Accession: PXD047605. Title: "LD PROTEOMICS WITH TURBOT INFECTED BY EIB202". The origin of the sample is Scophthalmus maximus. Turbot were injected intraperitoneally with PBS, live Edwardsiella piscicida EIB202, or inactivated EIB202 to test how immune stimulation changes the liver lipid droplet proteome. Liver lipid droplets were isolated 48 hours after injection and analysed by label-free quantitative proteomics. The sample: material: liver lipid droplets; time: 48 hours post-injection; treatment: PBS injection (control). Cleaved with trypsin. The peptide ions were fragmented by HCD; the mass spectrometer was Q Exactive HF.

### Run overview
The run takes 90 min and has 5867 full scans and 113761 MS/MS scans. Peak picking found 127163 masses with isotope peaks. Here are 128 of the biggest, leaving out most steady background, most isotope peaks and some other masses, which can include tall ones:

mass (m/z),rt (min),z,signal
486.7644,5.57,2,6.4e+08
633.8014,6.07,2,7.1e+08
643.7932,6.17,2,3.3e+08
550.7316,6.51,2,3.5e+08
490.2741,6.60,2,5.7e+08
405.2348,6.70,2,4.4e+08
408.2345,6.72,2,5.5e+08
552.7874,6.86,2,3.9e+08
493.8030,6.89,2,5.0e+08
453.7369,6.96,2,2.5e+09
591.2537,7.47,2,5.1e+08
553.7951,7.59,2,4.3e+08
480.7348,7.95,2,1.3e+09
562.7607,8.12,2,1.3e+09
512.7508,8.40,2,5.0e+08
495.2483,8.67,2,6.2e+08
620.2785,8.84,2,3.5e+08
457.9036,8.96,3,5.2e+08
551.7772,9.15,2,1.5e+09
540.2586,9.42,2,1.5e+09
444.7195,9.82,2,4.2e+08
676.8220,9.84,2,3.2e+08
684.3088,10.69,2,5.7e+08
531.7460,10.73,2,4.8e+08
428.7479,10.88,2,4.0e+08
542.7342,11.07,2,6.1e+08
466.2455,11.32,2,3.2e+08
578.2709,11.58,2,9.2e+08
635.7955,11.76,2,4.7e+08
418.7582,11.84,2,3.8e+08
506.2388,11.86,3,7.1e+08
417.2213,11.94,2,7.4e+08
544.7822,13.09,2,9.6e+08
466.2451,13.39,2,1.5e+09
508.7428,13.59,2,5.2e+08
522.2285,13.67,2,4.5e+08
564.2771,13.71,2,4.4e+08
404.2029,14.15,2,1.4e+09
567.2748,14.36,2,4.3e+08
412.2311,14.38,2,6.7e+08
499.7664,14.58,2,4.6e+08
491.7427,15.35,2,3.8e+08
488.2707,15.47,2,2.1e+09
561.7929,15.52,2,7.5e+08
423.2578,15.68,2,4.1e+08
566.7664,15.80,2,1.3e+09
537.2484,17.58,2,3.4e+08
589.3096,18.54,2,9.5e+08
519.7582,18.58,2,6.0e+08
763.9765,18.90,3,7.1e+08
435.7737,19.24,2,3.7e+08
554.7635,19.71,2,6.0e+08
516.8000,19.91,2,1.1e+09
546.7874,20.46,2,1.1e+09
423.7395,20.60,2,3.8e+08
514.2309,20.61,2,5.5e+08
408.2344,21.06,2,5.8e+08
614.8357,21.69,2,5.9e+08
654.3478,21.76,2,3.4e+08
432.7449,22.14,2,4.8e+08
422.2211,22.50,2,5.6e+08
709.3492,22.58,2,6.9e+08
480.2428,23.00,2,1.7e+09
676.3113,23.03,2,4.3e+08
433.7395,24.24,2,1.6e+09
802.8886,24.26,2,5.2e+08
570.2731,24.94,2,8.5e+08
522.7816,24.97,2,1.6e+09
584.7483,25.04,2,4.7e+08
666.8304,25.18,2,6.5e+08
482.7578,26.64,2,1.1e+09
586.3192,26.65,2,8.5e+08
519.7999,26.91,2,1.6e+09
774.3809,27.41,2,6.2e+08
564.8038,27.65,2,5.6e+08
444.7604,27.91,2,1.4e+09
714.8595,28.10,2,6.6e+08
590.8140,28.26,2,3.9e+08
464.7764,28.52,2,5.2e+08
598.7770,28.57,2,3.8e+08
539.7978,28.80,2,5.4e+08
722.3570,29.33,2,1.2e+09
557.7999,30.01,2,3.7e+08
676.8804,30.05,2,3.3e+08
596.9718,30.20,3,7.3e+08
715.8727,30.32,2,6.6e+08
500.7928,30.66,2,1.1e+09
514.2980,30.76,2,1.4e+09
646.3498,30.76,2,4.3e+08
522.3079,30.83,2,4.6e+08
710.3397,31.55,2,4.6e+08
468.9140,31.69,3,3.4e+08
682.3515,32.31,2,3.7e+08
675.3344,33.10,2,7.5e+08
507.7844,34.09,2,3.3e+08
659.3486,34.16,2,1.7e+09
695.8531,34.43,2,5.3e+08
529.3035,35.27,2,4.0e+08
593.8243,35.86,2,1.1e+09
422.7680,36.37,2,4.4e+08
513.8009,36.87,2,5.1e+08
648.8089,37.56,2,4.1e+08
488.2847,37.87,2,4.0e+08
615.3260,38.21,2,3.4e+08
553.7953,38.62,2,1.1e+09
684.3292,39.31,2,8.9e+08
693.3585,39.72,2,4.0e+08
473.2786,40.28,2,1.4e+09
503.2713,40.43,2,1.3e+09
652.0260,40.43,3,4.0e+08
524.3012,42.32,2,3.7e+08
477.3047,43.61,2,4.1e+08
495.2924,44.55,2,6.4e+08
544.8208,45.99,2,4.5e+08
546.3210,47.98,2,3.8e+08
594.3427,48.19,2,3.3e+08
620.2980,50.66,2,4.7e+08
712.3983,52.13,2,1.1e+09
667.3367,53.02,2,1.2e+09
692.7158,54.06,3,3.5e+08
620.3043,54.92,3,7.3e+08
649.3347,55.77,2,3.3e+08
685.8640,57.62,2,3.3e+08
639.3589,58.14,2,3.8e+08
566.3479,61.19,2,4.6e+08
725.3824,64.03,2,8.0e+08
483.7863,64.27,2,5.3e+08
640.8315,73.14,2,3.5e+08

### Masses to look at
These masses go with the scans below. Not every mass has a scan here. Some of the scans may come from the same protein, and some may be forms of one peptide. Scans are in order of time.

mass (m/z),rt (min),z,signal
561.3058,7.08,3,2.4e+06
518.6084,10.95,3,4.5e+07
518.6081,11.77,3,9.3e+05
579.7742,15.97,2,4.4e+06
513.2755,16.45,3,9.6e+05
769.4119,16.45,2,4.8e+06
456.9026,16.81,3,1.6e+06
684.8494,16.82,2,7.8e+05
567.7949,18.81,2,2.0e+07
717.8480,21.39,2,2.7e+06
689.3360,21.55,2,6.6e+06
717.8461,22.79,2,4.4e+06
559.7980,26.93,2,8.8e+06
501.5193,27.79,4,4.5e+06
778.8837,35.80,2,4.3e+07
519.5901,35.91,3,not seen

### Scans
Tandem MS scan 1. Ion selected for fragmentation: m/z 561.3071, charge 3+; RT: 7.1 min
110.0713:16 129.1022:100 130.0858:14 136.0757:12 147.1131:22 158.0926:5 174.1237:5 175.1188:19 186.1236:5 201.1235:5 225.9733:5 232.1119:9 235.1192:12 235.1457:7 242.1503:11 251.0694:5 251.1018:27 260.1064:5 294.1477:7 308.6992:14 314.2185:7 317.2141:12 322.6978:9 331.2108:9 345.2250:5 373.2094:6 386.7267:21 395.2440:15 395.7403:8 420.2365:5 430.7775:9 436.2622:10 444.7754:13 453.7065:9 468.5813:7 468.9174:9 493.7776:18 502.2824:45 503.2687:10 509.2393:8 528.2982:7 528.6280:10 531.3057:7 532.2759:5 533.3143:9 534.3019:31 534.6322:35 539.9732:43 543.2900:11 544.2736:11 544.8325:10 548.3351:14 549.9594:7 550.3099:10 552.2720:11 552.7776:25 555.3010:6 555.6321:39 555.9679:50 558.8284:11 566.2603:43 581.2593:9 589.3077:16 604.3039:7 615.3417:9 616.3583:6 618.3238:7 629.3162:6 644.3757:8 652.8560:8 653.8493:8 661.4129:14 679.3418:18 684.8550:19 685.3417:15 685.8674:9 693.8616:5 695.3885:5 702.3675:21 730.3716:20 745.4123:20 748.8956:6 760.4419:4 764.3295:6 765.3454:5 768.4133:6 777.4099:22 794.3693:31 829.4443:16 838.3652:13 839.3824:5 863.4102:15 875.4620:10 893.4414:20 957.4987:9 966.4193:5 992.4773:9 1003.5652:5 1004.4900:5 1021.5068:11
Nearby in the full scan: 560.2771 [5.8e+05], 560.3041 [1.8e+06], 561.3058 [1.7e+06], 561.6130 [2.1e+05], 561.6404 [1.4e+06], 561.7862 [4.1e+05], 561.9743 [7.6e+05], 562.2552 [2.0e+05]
What each peak is: y1 (147.11), y2 (294.15), y5 (509.24), y6 (566.26), y7 (679.34), y8 (794.37), y9 (893.44), y10 (1021.51), y13^2 (684.86), y14^2 (748.90), y15^2 (777.41), b2 (186.12), b3 (314.22), b5 (548.34), b6 (661.41), b6^2 (331.21), b7^2 (395.24), b8^2 (444.78), b9 (1003.57), b9^2 (502.28), b10^2 (558.83), b15^2 (768.41), y1-H2O (129.10), y1-NH3 (130.09), y7-CH4SO (615.34), y8-CH4SO (730.37), y9-CH4SO (829.44), y10-CH4SO (957.50), y13-CH4SO^2 (652.86), y15-CH4SO^2 (745.41), b5-NH3 (531.31), b6-NH3^2 (322.70), b7-NH3^2 (386.73), b8-NH3^2 (436.26), b9-NH3^2 (493.78), b10-NH3^2 (550.31), p-CH4SO^3 (539.97), p-H2O^3 (555.30), p-NH3^3 (555.63), internal-GKPH (420.24), imm(H) (110.07), p-NH3^3 13C (555.97)
What it could be:
1) KGKPHIQVDIGGGTM[Oxidation]K: near certain

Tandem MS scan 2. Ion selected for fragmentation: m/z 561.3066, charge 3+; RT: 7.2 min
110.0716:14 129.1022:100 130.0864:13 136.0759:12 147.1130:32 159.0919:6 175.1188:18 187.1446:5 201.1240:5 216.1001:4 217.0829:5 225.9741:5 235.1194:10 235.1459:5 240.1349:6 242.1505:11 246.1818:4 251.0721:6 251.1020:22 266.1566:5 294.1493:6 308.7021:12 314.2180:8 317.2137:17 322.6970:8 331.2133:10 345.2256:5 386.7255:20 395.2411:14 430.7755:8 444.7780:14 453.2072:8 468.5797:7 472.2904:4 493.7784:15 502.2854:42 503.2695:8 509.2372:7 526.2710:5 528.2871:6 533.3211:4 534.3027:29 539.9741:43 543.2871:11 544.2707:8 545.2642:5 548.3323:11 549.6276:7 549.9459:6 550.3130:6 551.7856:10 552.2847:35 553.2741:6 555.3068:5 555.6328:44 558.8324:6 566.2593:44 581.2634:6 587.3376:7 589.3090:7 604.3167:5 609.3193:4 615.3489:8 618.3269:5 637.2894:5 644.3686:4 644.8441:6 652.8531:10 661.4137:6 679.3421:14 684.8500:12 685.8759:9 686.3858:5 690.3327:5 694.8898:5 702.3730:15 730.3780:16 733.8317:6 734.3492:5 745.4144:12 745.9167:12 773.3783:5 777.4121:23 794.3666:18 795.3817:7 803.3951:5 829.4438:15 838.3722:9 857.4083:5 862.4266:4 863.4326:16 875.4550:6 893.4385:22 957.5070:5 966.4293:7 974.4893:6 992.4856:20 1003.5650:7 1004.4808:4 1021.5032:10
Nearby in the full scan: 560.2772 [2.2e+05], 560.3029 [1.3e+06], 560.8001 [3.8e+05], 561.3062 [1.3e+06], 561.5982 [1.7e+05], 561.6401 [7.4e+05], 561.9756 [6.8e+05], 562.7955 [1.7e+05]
The same precursor as scan 1 and at about the same time. Shared peaks include scan 1's y5, y6, y7, y8, y9, y10, y13^2 and y15^2.
What each peak is: y1 (147.11), y2 (294.15), y5 (509.24), y6 (566.26), y7 (679.34), y8 (794.37), y9 (893.44), y10 (1021.50), y13^2 (684.85), y15^2 (777.41), b3 (314.22), b5 (548.33), b6 (661.41), b6^2 (331.21), b7^2 (395.24), b8^2 (444.78), b9 (1003.57), b9^2 (502.29), b10^2 (558.83), b11^2 (587.34), b13^2 (644.37), b14^2 (694.89), y1-H2O (129.10), y1-NH3 (130.09), y7-CH4SO (615.35), y8-CH4SO (730.38), y9-CH4SO (829.44), y10-NH3 (1004.48), y13-CH4SO^2 (652.85), y15-CH4SO^2 (745.41), b5-NH3^2 (266.16), b6-NH3^2 (322.70), b7-NH3^2 (386.73), b9-NH3^2 (493.78), b10-NH3^2 (550.31), b14-H2O^2 (685.88), b14-NH3^2 (686.39), p-CH4SO^3 (539.97), p-H2O^3 (555.31), p-NH3^3 (555.63), internal-GGT (216.10), internal-PH (235.12), internal-IQ (242.15), imm(H) (110.07), y15-CH4SO^2 13C (745.92)
What it could be:
1) KGKPHIQVDIGGGTM[Oxidation]K: near certain

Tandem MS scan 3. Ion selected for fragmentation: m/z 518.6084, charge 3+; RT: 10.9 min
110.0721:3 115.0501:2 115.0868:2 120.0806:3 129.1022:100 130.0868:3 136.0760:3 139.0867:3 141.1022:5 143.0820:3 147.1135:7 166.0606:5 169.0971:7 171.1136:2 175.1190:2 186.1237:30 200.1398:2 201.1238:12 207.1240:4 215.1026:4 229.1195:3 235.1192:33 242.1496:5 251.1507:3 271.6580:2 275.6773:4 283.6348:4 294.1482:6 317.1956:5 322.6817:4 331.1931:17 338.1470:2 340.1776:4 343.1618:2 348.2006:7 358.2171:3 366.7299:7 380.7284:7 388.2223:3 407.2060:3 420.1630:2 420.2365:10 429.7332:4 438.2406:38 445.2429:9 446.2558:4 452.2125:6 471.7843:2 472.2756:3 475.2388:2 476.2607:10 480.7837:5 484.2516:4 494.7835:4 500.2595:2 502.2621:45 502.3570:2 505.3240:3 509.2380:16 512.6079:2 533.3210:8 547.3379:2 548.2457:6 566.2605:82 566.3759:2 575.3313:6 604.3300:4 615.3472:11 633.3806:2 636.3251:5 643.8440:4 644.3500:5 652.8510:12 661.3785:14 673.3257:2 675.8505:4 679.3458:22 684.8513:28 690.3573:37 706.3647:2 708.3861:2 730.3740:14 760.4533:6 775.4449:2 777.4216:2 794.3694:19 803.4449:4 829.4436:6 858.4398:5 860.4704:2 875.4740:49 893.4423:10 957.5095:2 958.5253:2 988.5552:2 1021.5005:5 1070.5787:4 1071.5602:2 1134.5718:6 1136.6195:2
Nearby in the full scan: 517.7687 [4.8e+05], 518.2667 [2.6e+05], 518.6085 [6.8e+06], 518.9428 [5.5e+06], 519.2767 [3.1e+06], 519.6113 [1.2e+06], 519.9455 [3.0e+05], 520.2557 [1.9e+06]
Against scan 2, the neutral mass is about 128.09 Da lighter. The peaks in common include that scan's y2, y5, y6, y7, y8, y9, y10 and y13^2. Shifted by that mass, divided by the ion's charge: scan 2's b3 to 186.12 (b2 here), b5 to 420.24 (b4 here), b6 to 533.32 (b5 here), b7^2 to 331.19 (b6^2 here), b8^2 to 380.73 (b7^2 here).
What each peak is: y1 (147.11), y2 (294.15), y5 (509.24), y6 (566.26), y6^2 (283.63), y7 (679.35), y7^2 (340.18), y8 (794.37), y9 (893.44), y10 (1021.50), y12^2 (636.33), y13^2 (684.85), b2 (186.12), b4 (420.24), b5 (533.32), b6 (661.38), b6^2 (331.19), b7 (760.45), b7^2 (380.73), b8 (875.47), b8^2 (438.24), b9 (988.56), b9^2 (494.78), y1-H2O (129.10), y1-NH3 (130.09), y4-CH4SO (388.22), y5-CH4SO (445.24), y6-CH4SO (502.26), y6-H2O (548.25), y7-CH4SO (615.35), y8-CH4SO (730.37), y9-CH4SO (829.44), y11-CH4SO (1070.58), y12-CH4SO^2 (604.33), y13-CH4SO^2 (652.85), y13-H2O^2 (675.85), b2-NH3 (169.10), b6-NH3 (644.35), b6-NH3^2 (322.68), b8-NH3 (858.44), a5 (505.32), a6 (633.38), p-H2O^3 (512.61), internal-GG (115.05), internal-IG (171.11), internal-DI-CO (201.12), internal-PH-CO (207.12), internal-VD (215.10), internal-DI (229.12), internal-PH (235.12), internal-IQ (242.15), internal-HI (251.15), internal-QVD (343.16), internal-PHI (348.20), internal-PHIQ (476.26), internal-PHIQV (575.33), internal-PHIQVD (690.36), imm(H) (110.07)
What it could be:
1) GKPHIQVDIGGGTM[Oxidation]K: near certain

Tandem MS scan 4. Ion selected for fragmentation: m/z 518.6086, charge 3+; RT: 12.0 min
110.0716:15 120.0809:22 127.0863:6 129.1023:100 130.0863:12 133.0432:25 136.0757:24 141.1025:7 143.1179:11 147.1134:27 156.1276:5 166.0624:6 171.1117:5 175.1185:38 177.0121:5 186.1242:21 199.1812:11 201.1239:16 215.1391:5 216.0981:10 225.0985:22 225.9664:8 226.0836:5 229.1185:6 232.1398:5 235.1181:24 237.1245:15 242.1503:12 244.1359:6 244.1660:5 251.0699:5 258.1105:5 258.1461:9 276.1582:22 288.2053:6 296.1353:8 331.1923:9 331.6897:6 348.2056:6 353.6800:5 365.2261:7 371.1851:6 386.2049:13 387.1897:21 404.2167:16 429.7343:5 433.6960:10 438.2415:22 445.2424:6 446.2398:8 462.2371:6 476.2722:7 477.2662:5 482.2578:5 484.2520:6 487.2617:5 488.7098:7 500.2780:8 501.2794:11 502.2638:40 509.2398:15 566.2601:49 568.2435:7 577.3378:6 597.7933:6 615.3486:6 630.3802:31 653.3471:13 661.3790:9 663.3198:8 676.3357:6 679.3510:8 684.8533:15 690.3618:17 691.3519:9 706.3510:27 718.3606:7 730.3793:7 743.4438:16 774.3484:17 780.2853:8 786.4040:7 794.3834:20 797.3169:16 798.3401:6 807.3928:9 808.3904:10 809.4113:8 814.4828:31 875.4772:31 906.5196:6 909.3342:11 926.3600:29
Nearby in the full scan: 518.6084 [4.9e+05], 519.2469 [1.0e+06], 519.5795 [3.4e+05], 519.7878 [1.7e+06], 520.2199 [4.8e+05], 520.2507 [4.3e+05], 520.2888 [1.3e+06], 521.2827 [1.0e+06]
The same precursor as scan 3. Shared peaks include scan 3's b6^2, b8, b8^2, y1, y5, y6, y7 and y13^2.
What each peak is: y1 (147.11), y5 (509.24), y6 (566.26), y7 (679.35), y13^2 (684.85), b2 (186.12), b6 (661.38), b6^2 (331.19), b8 (875.48), b8^2 (438.24), y1-H2O (129.10), y1-NH3 (130.09), y5-CH4SO (445.24), y6-CH4SO (502.26), y7-CH4SO (615.35), y8-CH4SO (730.38), y13-NH3^2 (676.34), internal-GGT (216.10), internal-PHI (348.21), internal-PHIQVD (690.36), imm(H) (110.07)
What it could be:
1) GKPHIQVDIGGGTM[Oxidation]K: near certain

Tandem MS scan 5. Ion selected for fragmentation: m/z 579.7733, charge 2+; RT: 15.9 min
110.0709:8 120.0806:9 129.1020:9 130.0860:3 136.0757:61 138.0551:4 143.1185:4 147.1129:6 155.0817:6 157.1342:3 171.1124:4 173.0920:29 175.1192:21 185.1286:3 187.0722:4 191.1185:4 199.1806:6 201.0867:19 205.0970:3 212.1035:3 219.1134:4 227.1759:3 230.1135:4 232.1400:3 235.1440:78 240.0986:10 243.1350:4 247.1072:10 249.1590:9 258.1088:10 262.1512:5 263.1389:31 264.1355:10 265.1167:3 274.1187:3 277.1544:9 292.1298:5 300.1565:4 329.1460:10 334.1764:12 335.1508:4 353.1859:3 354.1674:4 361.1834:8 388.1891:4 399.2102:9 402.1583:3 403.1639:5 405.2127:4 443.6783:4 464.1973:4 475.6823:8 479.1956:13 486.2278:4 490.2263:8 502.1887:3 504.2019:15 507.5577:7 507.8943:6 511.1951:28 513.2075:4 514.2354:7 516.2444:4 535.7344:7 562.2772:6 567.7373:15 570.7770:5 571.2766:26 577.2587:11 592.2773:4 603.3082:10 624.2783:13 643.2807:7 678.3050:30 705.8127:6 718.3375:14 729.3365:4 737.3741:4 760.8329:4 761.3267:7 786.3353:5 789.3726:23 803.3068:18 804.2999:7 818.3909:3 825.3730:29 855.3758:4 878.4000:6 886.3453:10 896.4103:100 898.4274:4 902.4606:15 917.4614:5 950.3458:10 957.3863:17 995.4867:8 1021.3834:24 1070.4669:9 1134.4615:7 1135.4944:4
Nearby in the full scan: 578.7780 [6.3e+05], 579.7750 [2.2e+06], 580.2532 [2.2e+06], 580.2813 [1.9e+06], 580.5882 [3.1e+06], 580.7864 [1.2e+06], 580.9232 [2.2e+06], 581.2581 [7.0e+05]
What each peak is: y1 (175.12), y3 (361.18), y4 (490.23), y5 (577.26), y6 (678.31), y7 (825.37), y8 (896.41), y9 (995.49), b2 (263.14), b3 (334.18), y8-H2O (878.40), a2 (235.14), imm(F) (120.08), imm(Y) (136.08)
What it could be:
1) YVAFTSEGER: near certain

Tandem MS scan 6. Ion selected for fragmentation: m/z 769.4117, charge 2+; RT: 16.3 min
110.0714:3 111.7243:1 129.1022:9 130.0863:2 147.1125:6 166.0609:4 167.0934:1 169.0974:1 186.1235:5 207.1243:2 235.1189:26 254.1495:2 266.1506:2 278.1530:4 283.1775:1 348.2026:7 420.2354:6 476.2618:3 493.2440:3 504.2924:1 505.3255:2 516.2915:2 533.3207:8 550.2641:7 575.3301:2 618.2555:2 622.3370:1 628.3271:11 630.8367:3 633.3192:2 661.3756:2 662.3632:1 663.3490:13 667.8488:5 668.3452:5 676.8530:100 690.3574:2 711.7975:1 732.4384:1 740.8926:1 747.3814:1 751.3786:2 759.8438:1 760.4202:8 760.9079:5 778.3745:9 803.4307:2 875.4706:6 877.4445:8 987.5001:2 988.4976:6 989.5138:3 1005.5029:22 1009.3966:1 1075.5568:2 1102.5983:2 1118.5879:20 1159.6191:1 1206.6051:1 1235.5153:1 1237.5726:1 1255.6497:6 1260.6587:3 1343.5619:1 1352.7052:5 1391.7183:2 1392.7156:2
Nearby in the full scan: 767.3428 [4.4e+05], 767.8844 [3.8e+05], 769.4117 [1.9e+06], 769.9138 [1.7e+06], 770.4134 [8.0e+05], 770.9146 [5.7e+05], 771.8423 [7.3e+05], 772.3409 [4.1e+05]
Relative to scan 3, the neutral mass is about 15.99 Da lighter. The peaks in common include that scan's b2, b4, b5, b6, b8 and y1. Moved by the same mass: scan 3's y2 to 278.15, y5 to 493.24, y6 to 550.26, y7 to 663.35, y8 to 778.37.
What each peak is: y1 (147.11), y2 (278.15), y5 (493.24), y6 (550.26), y7 (663.35), y8 (778.37), y9 (877.44), y10 (1005.50), y11 (1118.59), y12 (1255.65), y12^2 (628.33), y13 (1352.71), y13^2 (676.85), y14^2 (740.89), b2 (186.12), b3 (283.18), b4 (420.24), b5 (533.32), b6 (661.38), b8 (875.47), b11 (1102.60), b12 (1159.62), b13 (1260.66), b13^2 (630.84), b14 (1391.72), y1-H2O (129.10), y1-NH3 (130.09), y10-H2O (987.50), y13-H2O^2 (667.85), y13-NH3^2 (668.35), b2-NH3 (169.10), b3-NH3 (266.15), b5-NH3 (516.29), a5 (505.33), internal-PH-CO (207.12), internal-PH (235.12), internal-PHI (348.20), internal-PHIQ (476.26), internal-PHIQV (575.33), internal-PHIQVD (690.36), imm(H) (110.07), b14 13C (1392.72)
What it could be:
1) GKPHIQVDIGGGTMK: near certain

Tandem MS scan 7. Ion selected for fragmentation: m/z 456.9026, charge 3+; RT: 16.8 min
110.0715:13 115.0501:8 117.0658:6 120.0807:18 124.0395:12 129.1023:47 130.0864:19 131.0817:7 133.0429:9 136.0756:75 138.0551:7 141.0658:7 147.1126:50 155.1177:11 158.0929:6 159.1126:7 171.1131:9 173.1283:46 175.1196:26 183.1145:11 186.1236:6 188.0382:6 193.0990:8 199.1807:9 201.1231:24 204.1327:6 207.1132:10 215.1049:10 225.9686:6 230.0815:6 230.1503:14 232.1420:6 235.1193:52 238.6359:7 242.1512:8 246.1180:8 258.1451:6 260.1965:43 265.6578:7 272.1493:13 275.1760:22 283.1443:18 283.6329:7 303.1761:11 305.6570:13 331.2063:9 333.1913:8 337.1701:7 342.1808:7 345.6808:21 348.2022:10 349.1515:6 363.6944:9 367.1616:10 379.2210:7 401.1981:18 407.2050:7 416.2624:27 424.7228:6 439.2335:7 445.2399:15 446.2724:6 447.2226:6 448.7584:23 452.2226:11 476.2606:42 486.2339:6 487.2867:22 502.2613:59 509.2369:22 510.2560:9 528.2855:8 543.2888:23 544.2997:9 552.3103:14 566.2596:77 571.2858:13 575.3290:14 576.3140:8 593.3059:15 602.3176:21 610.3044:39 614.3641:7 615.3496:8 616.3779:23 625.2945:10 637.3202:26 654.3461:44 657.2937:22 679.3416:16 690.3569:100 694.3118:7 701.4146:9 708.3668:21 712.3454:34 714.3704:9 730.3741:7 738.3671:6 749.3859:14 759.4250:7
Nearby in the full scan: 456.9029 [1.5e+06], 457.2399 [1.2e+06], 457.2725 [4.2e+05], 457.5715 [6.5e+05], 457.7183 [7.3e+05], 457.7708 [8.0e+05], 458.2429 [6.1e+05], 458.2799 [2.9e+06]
Against scan 3, the neutral mass is about 185.12 Da lighter. The peaks in common include that scan's y1, y5, y6, y6^2 and y7. Moved by the same mass, divided by the ion's charge: that scan's b4 to 235.12 (b2 here), b5 to 348.20 (b3 here), b6 to 476.26 (b4 here), b6^2 to 238.64 (b4^2 here), b7 to 575.33 (b5 here).
What each peak is: y1 (147.11), y5 (509.24), y6 (566.26), y6^2 (283.63), y7 (679.34), y9^2 (447.22), b2 (235.12), b3 (348.20), b4 (476.26), b4^2 (238.64), b5 (575.33), b6 (690.36), b6^2 (345.68), y1-H2O (129.10), y1-NH3 (130.09), y2-CH4SO (230.15), y5-CH4SO (445.24), y5-H2O^2 (246.12), y6-CH4SO (502.26), y8-CH4SO (730.37), b6-NH3^2 (337.17), imm(H) (110.07)
What it could be:
1) PHIQVDIGGGTM[Oxidation]K: near certain

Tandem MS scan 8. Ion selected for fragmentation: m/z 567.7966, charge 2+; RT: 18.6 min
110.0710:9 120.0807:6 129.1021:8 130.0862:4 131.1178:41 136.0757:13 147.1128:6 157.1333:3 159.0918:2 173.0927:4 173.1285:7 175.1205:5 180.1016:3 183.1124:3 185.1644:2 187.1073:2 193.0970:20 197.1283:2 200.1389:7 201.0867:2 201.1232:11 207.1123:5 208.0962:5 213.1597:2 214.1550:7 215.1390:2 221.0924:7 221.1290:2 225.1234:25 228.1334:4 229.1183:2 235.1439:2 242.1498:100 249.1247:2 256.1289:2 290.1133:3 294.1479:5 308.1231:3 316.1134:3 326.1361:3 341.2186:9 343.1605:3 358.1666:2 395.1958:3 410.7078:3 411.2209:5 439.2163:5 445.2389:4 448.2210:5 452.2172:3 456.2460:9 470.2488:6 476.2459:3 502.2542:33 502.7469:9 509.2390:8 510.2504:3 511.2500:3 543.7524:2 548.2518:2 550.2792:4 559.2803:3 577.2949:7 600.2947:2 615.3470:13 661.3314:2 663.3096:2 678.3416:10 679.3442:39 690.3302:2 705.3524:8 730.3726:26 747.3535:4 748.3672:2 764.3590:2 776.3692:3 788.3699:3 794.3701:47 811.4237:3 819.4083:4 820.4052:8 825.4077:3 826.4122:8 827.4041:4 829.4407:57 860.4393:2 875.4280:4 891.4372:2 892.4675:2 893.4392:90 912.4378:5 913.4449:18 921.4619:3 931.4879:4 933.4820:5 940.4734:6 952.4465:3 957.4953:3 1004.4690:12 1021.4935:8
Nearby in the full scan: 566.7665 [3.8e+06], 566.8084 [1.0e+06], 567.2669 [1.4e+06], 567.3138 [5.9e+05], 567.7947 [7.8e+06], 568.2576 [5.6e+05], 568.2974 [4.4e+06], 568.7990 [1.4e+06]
Compared with scan 7, this peptide measures about 234.11 Da lighter. Shared peaks include scan 7's y1, y5 and y7. Moved by the same mass: that scan's b4 to 242.15 (b2 here), b5 to 341.22 (b3 here), b6 to 456.25 (b4 here).
What each peak is: y1 (147.11), y2 (294.15), y3 (395.20), y4 (452.22), y5 (509.24), y7 (679.34), y8 (794.37), y9 (893.44), y10 (1021.49), y10^2 (511.25), b2 (242.15), b3 (341.22), b4 (456.25), y1-H2O (129.10), y1-NH3 (130.09), y5-CH4SO (445.24), y6-H2O (548.25), y7-CH4SO (615.35), y7-H2O (661.33), y8-CH4SO (730.37), y9-CH4SO (829.44), y9-H2O (875.43), y10-CH4SO (957.50), y10-NH3 (1004.47), b2-NH3 (225.12), b4-NH3 (439.22), a2 (214.16), p-NH3^2 (559.28), internal-QV-CO (200.14), internal-DI-CO (201.12), internal-QV (228.13), internal-DI (229.12), internal-QVD (343.16)
What it could be:
1) IQVDIGGGTM[Oxidation]K: near certain

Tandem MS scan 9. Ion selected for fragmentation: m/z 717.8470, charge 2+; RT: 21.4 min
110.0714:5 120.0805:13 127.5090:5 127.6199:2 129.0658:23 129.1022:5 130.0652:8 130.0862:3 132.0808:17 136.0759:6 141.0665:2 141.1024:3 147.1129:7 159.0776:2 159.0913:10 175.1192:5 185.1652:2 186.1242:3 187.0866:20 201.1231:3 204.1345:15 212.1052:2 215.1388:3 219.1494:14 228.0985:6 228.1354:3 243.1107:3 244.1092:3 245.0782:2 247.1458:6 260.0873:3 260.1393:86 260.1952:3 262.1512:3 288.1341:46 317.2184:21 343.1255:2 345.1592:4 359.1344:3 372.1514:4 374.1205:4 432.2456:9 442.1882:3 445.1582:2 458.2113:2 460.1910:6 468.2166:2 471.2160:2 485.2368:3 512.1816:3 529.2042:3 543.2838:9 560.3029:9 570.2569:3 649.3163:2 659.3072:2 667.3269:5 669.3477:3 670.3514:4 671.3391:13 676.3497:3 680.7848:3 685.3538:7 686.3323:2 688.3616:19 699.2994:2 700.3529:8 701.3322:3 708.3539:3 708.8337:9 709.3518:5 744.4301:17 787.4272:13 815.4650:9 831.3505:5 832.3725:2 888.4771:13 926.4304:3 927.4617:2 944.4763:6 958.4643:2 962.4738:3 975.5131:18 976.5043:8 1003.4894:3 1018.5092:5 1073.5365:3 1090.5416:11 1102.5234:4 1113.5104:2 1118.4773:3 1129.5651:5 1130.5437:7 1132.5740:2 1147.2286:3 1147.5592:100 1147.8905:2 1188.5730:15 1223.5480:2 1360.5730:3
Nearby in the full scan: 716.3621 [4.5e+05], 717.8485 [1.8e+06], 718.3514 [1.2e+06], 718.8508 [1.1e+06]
What each peak is: y1 (204.13), y2 (317.22), y3 (432.25), y4 (560.30), y5 (688.36), y6 (787.43), y7 (888.48), y8 (975.51), y9 (1090.54), y10 (1147.56), y11^2 (667.33), b2 (288.13), b3 (345.16), b10 (1118.48), y1-H2O (186.12), y4-NH3 (543.28), y5-H2O (670.35), y5-NH3 (671.34), y10-NH3 (1130.54), b5-H2O (529.20), a2 (260.14), p-H2O^2 (708.83), internal-TV (201.12), internal-VQ (228.14), internal-WG (244.11), internal-GDS (260.09), internal-WGD (359.13), internal-QQD (372.15), internal-QQDI (485.24), imm(W) (159.09)
What it could be:
1) TWGDSTVQQDIK[Carbamidomethyl]: long shot
2) TWGDSTVQQD[Carbamidomethyl]IK: long shot

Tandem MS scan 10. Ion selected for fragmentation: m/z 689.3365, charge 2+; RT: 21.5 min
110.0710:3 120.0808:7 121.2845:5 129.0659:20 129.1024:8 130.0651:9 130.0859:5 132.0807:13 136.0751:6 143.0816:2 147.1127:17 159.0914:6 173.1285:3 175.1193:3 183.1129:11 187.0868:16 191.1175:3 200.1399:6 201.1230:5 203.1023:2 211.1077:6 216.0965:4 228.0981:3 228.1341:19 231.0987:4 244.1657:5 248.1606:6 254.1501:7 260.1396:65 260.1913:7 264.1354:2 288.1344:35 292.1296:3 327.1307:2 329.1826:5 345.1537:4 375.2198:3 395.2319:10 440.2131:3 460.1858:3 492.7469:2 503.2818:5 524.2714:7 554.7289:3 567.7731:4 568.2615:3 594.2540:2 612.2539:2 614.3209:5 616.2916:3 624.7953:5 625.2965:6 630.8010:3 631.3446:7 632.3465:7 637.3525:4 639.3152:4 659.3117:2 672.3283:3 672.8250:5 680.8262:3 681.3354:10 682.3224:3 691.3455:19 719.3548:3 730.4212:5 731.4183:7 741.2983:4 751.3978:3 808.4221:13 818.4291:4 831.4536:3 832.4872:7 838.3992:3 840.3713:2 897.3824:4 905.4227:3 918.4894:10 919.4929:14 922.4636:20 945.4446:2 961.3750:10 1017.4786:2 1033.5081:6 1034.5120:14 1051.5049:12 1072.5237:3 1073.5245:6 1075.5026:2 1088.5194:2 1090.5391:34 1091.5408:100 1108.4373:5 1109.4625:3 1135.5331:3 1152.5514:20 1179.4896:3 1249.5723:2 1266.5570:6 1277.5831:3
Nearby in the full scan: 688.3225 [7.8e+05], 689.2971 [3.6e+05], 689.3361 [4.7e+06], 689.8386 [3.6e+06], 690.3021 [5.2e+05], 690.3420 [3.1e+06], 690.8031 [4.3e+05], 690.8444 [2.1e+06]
What each peak is: y1 (147.11), y3 (375.22), y4 (503.28), y5 (631.34), y6 (730.42), y7 (831.45), y8 (918.49), y9 (1033.51), y10 (1090.54), b2 (288.13), b3 (345.15), b4 (460.19), y1-H2O (129.10), y1-NH3 (130.09), y5-NH3 (614.32), y10-H2O (1072.52), y10-NH3 (1073.52), a2 (260.14), p-NH3^2 (680.83), internal-TVQ (329.18), imm(W) (159.09)
What it could be:
1) TWGDSTVQQDIK: near certain

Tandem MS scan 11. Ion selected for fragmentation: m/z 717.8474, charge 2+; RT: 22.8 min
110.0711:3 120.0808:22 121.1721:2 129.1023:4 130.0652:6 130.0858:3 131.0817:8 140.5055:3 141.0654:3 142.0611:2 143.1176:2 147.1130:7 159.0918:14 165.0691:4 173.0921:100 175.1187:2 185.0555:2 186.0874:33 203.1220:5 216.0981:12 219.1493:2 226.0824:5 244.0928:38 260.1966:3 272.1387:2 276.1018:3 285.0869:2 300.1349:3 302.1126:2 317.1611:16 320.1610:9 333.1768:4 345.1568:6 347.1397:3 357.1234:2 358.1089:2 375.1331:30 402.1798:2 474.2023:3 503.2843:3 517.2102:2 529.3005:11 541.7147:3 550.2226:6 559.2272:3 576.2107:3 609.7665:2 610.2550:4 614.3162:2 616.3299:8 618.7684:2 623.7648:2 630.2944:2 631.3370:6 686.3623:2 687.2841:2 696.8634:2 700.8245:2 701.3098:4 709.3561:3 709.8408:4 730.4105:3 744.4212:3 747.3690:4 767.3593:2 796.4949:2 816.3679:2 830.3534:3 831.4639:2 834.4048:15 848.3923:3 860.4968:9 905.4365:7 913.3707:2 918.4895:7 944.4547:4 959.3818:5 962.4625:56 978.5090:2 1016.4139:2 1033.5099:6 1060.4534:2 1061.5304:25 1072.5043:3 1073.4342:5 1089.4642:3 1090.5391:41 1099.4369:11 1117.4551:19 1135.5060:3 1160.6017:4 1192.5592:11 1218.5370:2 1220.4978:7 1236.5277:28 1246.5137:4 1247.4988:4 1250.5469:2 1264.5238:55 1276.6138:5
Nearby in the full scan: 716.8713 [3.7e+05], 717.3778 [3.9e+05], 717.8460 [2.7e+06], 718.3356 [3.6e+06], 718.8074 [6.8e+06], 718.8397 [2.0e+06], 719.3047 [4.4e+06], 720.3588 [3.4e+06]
Compared with scan 10, this peptide measures about 57.02 Da heavier. Shared peaks include that scan's y1, y4, y5, y6, y7, y8, y9 and y10. Moved by the same mass: that scan's b2 to 345.16, b3 to 402.18, b4 to 517.21.
What each peak is: y1 (147.11), y2 (260.20), y4 (503.28), y5 (631.34), y6 (730.41), y7 (831.46), y8 (918.49), y9 (1033.51), y10 (1090.54), y11 (1276.61), b2 (345.16), b3 (402.18), b4 (517.21), b9 (1060.45), y1-H2O (129.10), y1-NH3 (130.09), y5-NH3 (614.32), y11-NH3^2 (630.29), b6-H2O (687.28), a1 (131.08), a2 (317.16), imm(W) (159.09)
What it could be:
1) [Carbamidomethyl]-TWGDSTVQQDIK: very likely

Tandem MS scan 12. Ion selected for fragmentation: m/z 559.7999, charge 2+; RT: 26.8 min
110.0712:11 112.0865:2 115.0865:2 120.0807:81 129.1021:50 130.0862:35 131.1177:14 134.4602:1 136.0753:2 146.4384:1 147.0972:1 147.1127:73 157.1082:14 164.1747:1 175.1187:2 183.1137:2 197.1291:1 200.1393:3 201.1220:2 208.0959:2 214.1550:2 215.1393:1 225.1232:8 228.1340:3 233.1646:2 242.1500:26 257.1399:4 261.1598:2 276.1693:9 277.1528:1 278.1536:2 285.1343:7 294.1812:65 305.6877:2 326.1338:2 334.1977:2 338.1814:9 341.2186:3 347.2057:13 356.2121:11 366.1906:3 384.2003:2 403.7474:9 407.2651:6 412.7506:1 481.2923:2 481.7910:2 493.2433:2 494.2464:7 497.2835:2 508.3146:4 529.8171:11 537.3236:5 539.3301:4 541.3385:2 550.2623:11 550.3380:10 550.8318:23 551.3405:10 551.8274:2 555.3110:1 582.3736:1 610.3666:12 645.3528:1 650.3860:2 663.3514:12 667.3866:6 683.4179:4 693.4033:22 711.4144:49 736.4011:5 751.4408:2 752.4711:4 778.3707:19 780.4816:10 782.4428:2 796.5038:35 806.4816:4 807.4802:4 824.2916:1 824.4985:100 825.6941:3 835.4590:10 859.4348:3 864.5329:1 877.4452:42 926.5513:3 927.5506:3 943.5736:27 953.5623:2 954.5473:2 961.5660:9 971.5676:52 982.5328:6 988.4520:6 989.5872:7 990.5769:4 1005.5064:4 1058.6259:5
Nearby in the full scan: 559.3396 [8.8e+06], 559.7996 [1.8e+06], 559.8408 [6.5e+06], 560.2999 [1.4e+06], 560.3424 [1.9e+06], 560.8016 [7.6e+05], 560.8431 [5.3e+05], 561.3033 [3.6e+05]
Compared with scan 8, the neutral mass is about 15.99 Da lighter. The peaks in common include scan 8's b2, b3 and y1. Moved by the same mass: that scan's y2 to 278.15, y5 to 493.24, y7 to 663.35, y8 to 778.37, y9 to 877.45.
What each peak is: y1 (147.11), y2 (278.15), y5 (493.24), y6 (550.26), y7 (663.35), y8 (778.37), y9 (877.45), y10 (1005.51), b2 (242.15), b3 (341.22), y1-H2O (129.10), y1-NH3 (130.09), y9-H2O (859.43), y10-H2O^2 (494.25), b2-NH3 (225.12), a2 (214.16), internal-IGG (228.13)
What it could be:
1) IQVDIGGGTMK: near certain

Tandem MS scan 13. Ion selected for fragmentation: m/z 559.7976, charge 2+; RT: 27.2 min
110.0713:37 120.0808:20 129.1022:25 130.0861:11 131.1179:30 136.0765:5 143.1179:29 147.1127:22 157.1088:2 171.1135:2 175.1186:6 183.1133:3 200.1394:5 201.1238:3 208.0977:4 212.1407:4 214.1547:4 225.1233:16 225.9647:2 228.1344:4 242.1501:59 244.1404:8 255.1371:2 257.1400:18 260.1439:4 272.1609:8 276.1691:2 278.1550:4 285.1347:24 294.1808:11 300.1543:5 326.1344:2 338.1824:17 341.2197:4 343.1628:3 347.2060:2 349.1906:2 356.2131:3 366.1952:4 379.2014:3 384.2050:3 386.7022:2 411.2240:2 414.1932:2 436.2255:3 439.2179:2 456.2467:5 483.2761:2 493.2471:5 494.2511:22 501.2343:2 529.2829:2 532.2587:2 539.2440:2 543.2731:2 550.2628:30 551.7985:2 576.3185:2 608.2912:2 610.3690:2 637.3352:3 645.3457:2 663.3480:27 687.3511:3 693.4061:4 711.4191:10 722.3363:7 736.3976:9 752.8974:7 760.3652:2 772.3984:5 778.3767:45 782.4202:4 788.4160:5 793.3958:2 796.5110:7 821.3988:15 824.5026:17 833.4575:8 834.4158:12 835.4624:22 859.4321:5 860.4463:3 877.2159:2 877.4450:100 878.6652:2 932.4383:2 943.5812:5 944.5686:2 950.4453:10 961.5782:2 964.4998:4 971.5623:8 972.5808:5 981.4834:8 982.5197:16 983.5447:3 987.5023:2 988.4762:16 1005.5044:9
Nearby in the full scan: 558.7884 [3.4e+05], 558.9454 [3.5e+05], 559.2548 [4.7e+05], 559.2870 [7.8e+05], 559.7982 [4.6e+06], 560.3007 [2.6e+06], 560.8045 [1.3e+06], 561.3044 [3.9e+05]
The same precursor as scan 12 and at about the same time. Recurring here: scan 12's y1, y2, y5, y6, y7, y8, y9 and y10.
What each peak is: y1 (147.11), y2 (278.16), y3 (379.20), y4 (436.23), y5 (493.25), y6 (550.26), y7 (663.35), y8 (778.38), y9 (877.45), y10 (1005.50), b2 (242.15), b3 (341.22), b4 (456.25), y1-H2O (129.10), y1-NH3 (130.09), y2-H2O (260.14), y6-H2O (532.26), y7-H2O (645.35), y8-H2O (760.37), y9-H2O (859.43), y10-H2O (987.50), y10-NH3 (988.48), y10-H2O^2 (494.25), b2-NH3 (225.12), a2 (214.15), internal-IG-CO (143.12), internal-IG (171.11), internal-QV-CO (200.14), internal-QV (228.13), internal-QVD (343.16)
What it could be:
1) IQVDIGGGTMK: near certain

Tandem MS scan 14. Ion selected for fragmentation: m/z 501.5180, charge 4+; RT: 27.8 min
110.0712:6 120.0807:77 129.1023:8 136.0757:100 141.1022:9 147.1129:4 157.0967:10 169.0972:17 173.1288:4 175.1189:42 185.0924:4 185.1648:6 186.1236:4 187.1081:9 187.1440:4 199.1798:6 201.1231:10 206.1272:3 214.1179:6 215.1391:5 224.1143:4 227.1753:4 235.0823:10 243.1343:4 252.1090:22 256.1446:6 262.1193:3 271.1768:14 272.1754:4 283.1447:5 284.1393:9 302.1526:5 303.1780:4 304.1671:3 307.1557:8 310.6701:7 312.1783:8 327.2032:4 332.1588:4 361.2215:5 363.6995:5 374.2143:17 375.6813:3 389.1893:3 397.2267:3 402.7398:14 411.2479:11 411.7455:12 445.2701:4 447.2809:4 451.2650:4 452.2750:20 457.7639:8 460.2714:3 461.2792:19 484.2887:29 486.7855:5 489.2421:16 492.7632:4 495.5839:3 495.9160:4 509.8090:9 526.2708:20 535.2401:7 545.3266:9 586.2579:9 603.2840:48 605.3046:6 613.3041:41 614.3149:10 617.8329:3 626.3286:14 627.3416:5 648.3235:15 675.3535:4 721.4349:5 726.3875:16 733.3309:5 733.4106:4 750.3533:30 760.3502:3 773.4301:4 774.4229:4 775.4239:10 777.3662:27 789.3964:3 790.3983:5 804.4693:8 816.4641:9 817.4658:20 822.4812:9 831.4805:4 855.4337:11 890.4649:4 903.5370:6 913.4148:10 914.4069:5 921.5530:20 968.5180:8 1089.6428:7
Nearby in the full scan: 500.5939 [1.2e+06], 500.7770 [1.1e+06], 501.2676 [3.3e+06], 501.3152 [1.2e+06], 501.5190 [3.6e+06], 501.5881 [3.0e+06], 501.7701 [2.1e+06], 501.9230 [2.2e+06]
What each peak is: y1 (175.12), y2 (303.18), y3 (374.21), y4 (489.24), y5 (603.28), y6 (750.35), y6^2 (375.68), y7 (913.41), b7 (721.43), b7^2 (361.22), b8 (822.48), b8^2 (411.75), b9 (921.55), b9^2 (461.28), b10^2 (509.81), b11 (1089.64), b11^2 (545.33), y5-NH3 (586.26), y6-NH3 (733.33), b8-H2O (804.47), b8-H2O^2 (402.74), b9-H2O (903.54), b9-H2O^2 (452.28), internal-PA-CO (141.10), internal-PA (169.10), internal-VT-CO (173.13), internal-VS (187.11), internal-VT (201.12), internal-FN (262.12), internal-PAY (332.16), imm(H) (110.07), imm(F) (120.08), imm(Y) (136.08)
What it could be:
1) KVSHAVVTVPAYFNDAQR isolated at M+1: near certain

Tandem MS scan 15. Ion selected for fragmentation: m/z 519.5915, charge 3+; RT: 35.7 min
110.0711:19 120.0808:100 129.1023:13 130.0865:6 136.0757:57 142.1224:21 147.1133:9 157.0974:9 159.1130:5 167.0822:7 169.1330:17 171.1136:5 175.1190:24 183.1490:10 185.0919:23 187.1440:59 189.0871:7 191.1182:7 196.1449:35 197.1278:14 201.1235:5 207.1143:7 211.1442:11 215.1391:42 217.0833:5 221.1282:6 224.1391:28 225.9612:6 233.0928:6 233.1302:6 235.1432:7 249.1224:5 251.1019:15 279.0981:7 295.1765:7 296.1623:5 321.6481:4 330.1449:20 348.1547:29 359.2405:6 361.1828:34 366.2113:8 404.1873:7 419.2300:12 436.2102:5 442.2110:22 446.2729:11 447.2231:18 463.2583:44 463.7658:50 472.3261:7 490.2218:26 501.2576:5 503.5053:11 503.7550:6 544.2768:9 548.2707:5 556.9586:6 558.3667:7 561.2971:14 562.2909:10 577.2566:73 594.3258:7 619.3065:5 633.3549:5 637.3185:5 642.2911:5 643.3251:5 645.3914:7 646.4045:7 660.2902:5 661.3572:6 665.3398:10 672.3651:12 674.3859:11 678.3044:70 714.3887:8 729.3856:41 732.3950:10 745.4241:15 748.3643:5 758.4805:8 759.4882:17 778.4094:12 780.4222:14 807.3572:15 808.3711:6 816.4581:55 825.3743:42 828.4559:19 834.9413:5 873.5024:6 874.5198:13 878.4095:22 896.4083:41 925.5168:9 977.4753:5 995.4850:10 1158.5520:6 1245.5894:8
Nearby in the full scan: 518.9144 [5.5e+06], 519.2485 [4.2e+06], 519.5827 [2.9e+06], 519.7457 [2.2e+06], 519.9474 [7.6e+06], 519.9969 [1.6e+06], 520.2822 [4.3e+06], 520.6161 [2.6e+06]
Against scan 5, the neutral mass is about 398.22 Da heavier. Shared peaks include scan 5's y1, y3, y4, y5, y6, y7, y8 and y9. Shifted by that mass: scan 5's b2 to 661.36 (b6 here), b3 to 732.40 (b7 here).
What each peak is: y1 (175.12), y3 (361.18), y4 (490.22), y5 (577.26), y6 (678.30), y7 (825.37), y8 (896.41), y9 (995.49), y10 (1158.55), y11 (1245.59), b2 (215.14), b5 (562.29), b6 (661.36), b7 (732.40), y6-H2O (660.29), y7-H2O (807.36), y7-H2O^2 (404.19), y8-H2O (878.41), y9-H2O (977.48), b2-H2O (197.13), b5-H2O (544.28), b7-H2O (714.39), a2 (187.14), internal-PS-CO (157.10), internal-PS-H2O (167.08), internal-VA (171.11), internal-PS (185.09), internal-TS (189.09), internal-SE (217.08), internal-FT-CO (221.13), internal-SY-H2O (233.09), internal-FT (249.12), internal-SY (251.10), internal-PSY-H2O (330.14), internal-PSY (348.15), internal-VAFT (419.23), internal-PSYV (447.22), imm(F) (120.08), imm(Y) (136.08)
What it could be:
1) ITPSYVAFTSEGER: near certain

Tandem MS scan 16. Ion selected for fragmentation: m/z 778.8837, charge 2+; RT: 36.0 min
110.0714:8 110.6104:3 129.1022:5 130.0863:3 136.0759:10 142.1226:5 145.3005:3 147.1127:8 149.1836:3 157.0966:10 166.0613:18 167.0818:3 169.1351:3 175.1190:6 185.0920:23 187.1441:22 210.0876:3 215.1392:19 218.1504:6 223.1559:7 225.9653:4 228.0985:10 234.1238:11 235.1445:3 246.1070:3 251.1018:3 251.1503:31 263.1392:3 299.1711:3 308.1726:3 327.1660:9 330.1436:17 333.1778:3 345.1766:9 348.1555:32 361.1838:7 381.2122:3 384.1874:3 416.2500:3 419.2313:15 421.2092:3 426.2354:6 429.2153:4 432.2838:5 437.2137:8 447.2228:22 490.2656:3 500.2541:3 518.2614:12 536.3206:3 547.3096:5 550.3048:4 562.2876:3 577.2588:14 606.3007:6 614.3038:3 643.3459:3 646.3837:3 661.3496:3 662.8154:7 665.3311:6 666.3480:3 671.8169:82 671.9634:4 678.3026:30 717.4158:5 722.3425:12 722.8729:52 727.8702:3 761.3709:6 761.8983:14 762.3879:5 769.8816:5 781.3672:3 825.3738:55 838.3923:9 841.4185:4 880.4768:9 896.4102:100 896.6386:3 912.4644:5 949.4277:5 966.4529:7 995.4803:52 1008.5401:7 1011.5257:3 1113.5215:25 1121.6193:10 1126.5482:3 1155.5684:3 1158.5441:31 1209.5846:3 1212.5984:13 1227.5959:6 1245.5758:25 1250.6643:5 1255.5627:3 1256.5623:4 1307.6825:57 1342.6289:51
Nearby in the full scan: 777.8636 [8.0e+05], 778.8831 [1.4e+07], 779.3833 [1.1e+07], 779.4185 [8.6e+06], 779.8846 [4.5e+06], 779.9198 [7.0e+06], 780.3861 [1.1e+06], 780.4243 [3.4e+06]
The same neutral mass as scan 15, at another charge and at about the same time. Shared peaks include that scan's y3, y5, y6, y7, y8, y9, y10 and y11.
What each peak is: y1 (175.12), y3 (361.18), y5 (577.26), y6 (678.30), y7 (825.37), y8 (896.41), y9 (995.48), y10 (1158.54), y11 (1245.58), y12 (1342.63), y12^2 (671.82), y13^2 (722.34), b2 (215.14), b5 (562.29), b6 (661.35), y12-H2O^2 (662.82), b4-H2O (381.21), b6-H2O (643.35), a2 (187.14), p-H2O^2 (769.88), internal-PS-CO (157.10), internal-PS-H2O (167.08), internal-PS (185.09), internal-YV-CO (235.14), internal-SY (251.10), internal-YV (263.14), internal-PSY-H2O (330.14), internal-PSY (348.16), internal-VAFT (419.23), internal-SYVA (421.21), internal-PSYV (447.22), internal-PSYVA (518.26), internal-PSYVAF (665.33), imm(Y) (136.08)
What it could be:
1) ITPSYVAFTSEGER: near certain
Likely interfering peptide: IHGELQYAVDTLAK/2 at m/z 779.42, with y1 (147.11), y2 (218.15), b2 (251.15), b3 (308.17), y4 (432.28), b4 (437.21), y5 (547.31), y7 (717.42), b7 (841.42), y8 (880.48), b8 (912.46), y9 (1008.54), b9 (1011.53), y10 (1121.62), b10 (1126.55), b11 (1227.60), y11 (1250.66), y12 (1307.68)

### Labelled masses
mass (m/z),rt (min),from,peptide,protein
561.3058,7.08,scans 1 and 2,KGKPHIQVDIGGGTM[Oxidation]K,78 kDa glucose-regulated protein (A0A6A4SK68)
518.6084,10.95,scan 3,GKPHIQVDIGGGTM[Oxidation]K,78 kDa glucose-regulated protein (A0A6A4SK68)
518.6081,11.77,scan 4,GKPHIQVDIGGGTM[Oxidation]K,78 kDa glucose-regulated protein (A0A6A4SK68)
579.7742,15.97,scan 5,YVAFTSEGER,78 kDa glucose-regulated protein (A0A6A4SK68)
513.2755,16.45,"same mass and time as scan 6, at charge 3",GKPHIQVDIGGGTMK,78 kDa glucose-regulated protein (A0A6A4SK68)
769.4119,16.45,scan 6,GKPHIQVDIGGGTMK,78 kDa glucose-regulated protein (A0A6A4SK68)
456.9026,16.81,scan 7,PHIQVDIGGGTM[Oxidation]K,78 kDa glucose-regulated protein (A0A6A4SK68)
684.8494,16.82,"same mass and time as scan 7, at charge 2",PHIQVDIGGGTM[Oxidation]K,78 kDa glucose-regulated protein (A0A6A4SK68)
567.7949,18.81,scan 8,IQVDIGGGTM[Oxidation]K,78 kDa glucose-regulated protein (A0A6A4SK68)
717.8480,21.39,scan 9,TWGDSTVQQDIK[Carbamidomethyl] (only a guess),"78 kDa glucose-regulated protein (A0A6A4SK68), if the peptide is right"
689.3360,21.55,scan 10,TWGDSTVQQDIK,78 kDa glucose-regulated protein (A0A6A4SK68)
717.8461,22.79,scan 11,[Carbamidomethyl]-TWGDSTVQQDIK,78 kDa glucose-regulated protein (A0A6A4SK68)
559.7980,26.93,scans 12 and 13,IQVDIGGGTMK,78 kDa glucose-regulated protein (A0A6A4SK68)
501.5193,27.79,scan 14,KVSHAVVTVPAYFNDAQR isolated at M+1,78 kDa glucose-regulated protein (A0A6A4SK68)
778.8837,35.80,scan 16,ITPSYVAFTSEGER,78 kDa glucose-regulated protein (A0A6A4SK68)
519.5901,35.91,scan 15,ITPSYVAFTSEGER,78 kDa glucose-regulated protein (A0A6A4SK68)

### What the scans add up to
- Scans 1, 2, 3, 4, 5, 6, 7, 8, 10, 11, 12, 13, 14, 15 and 16: 8 peptides of 78 kDa glucose-regulated protein (F2P81_016076, A0A6A4SK68). These scans cover residues 109-122, 150-161, 171-186 and 212-229 of its 704 residues. Scan 9 may belong here too.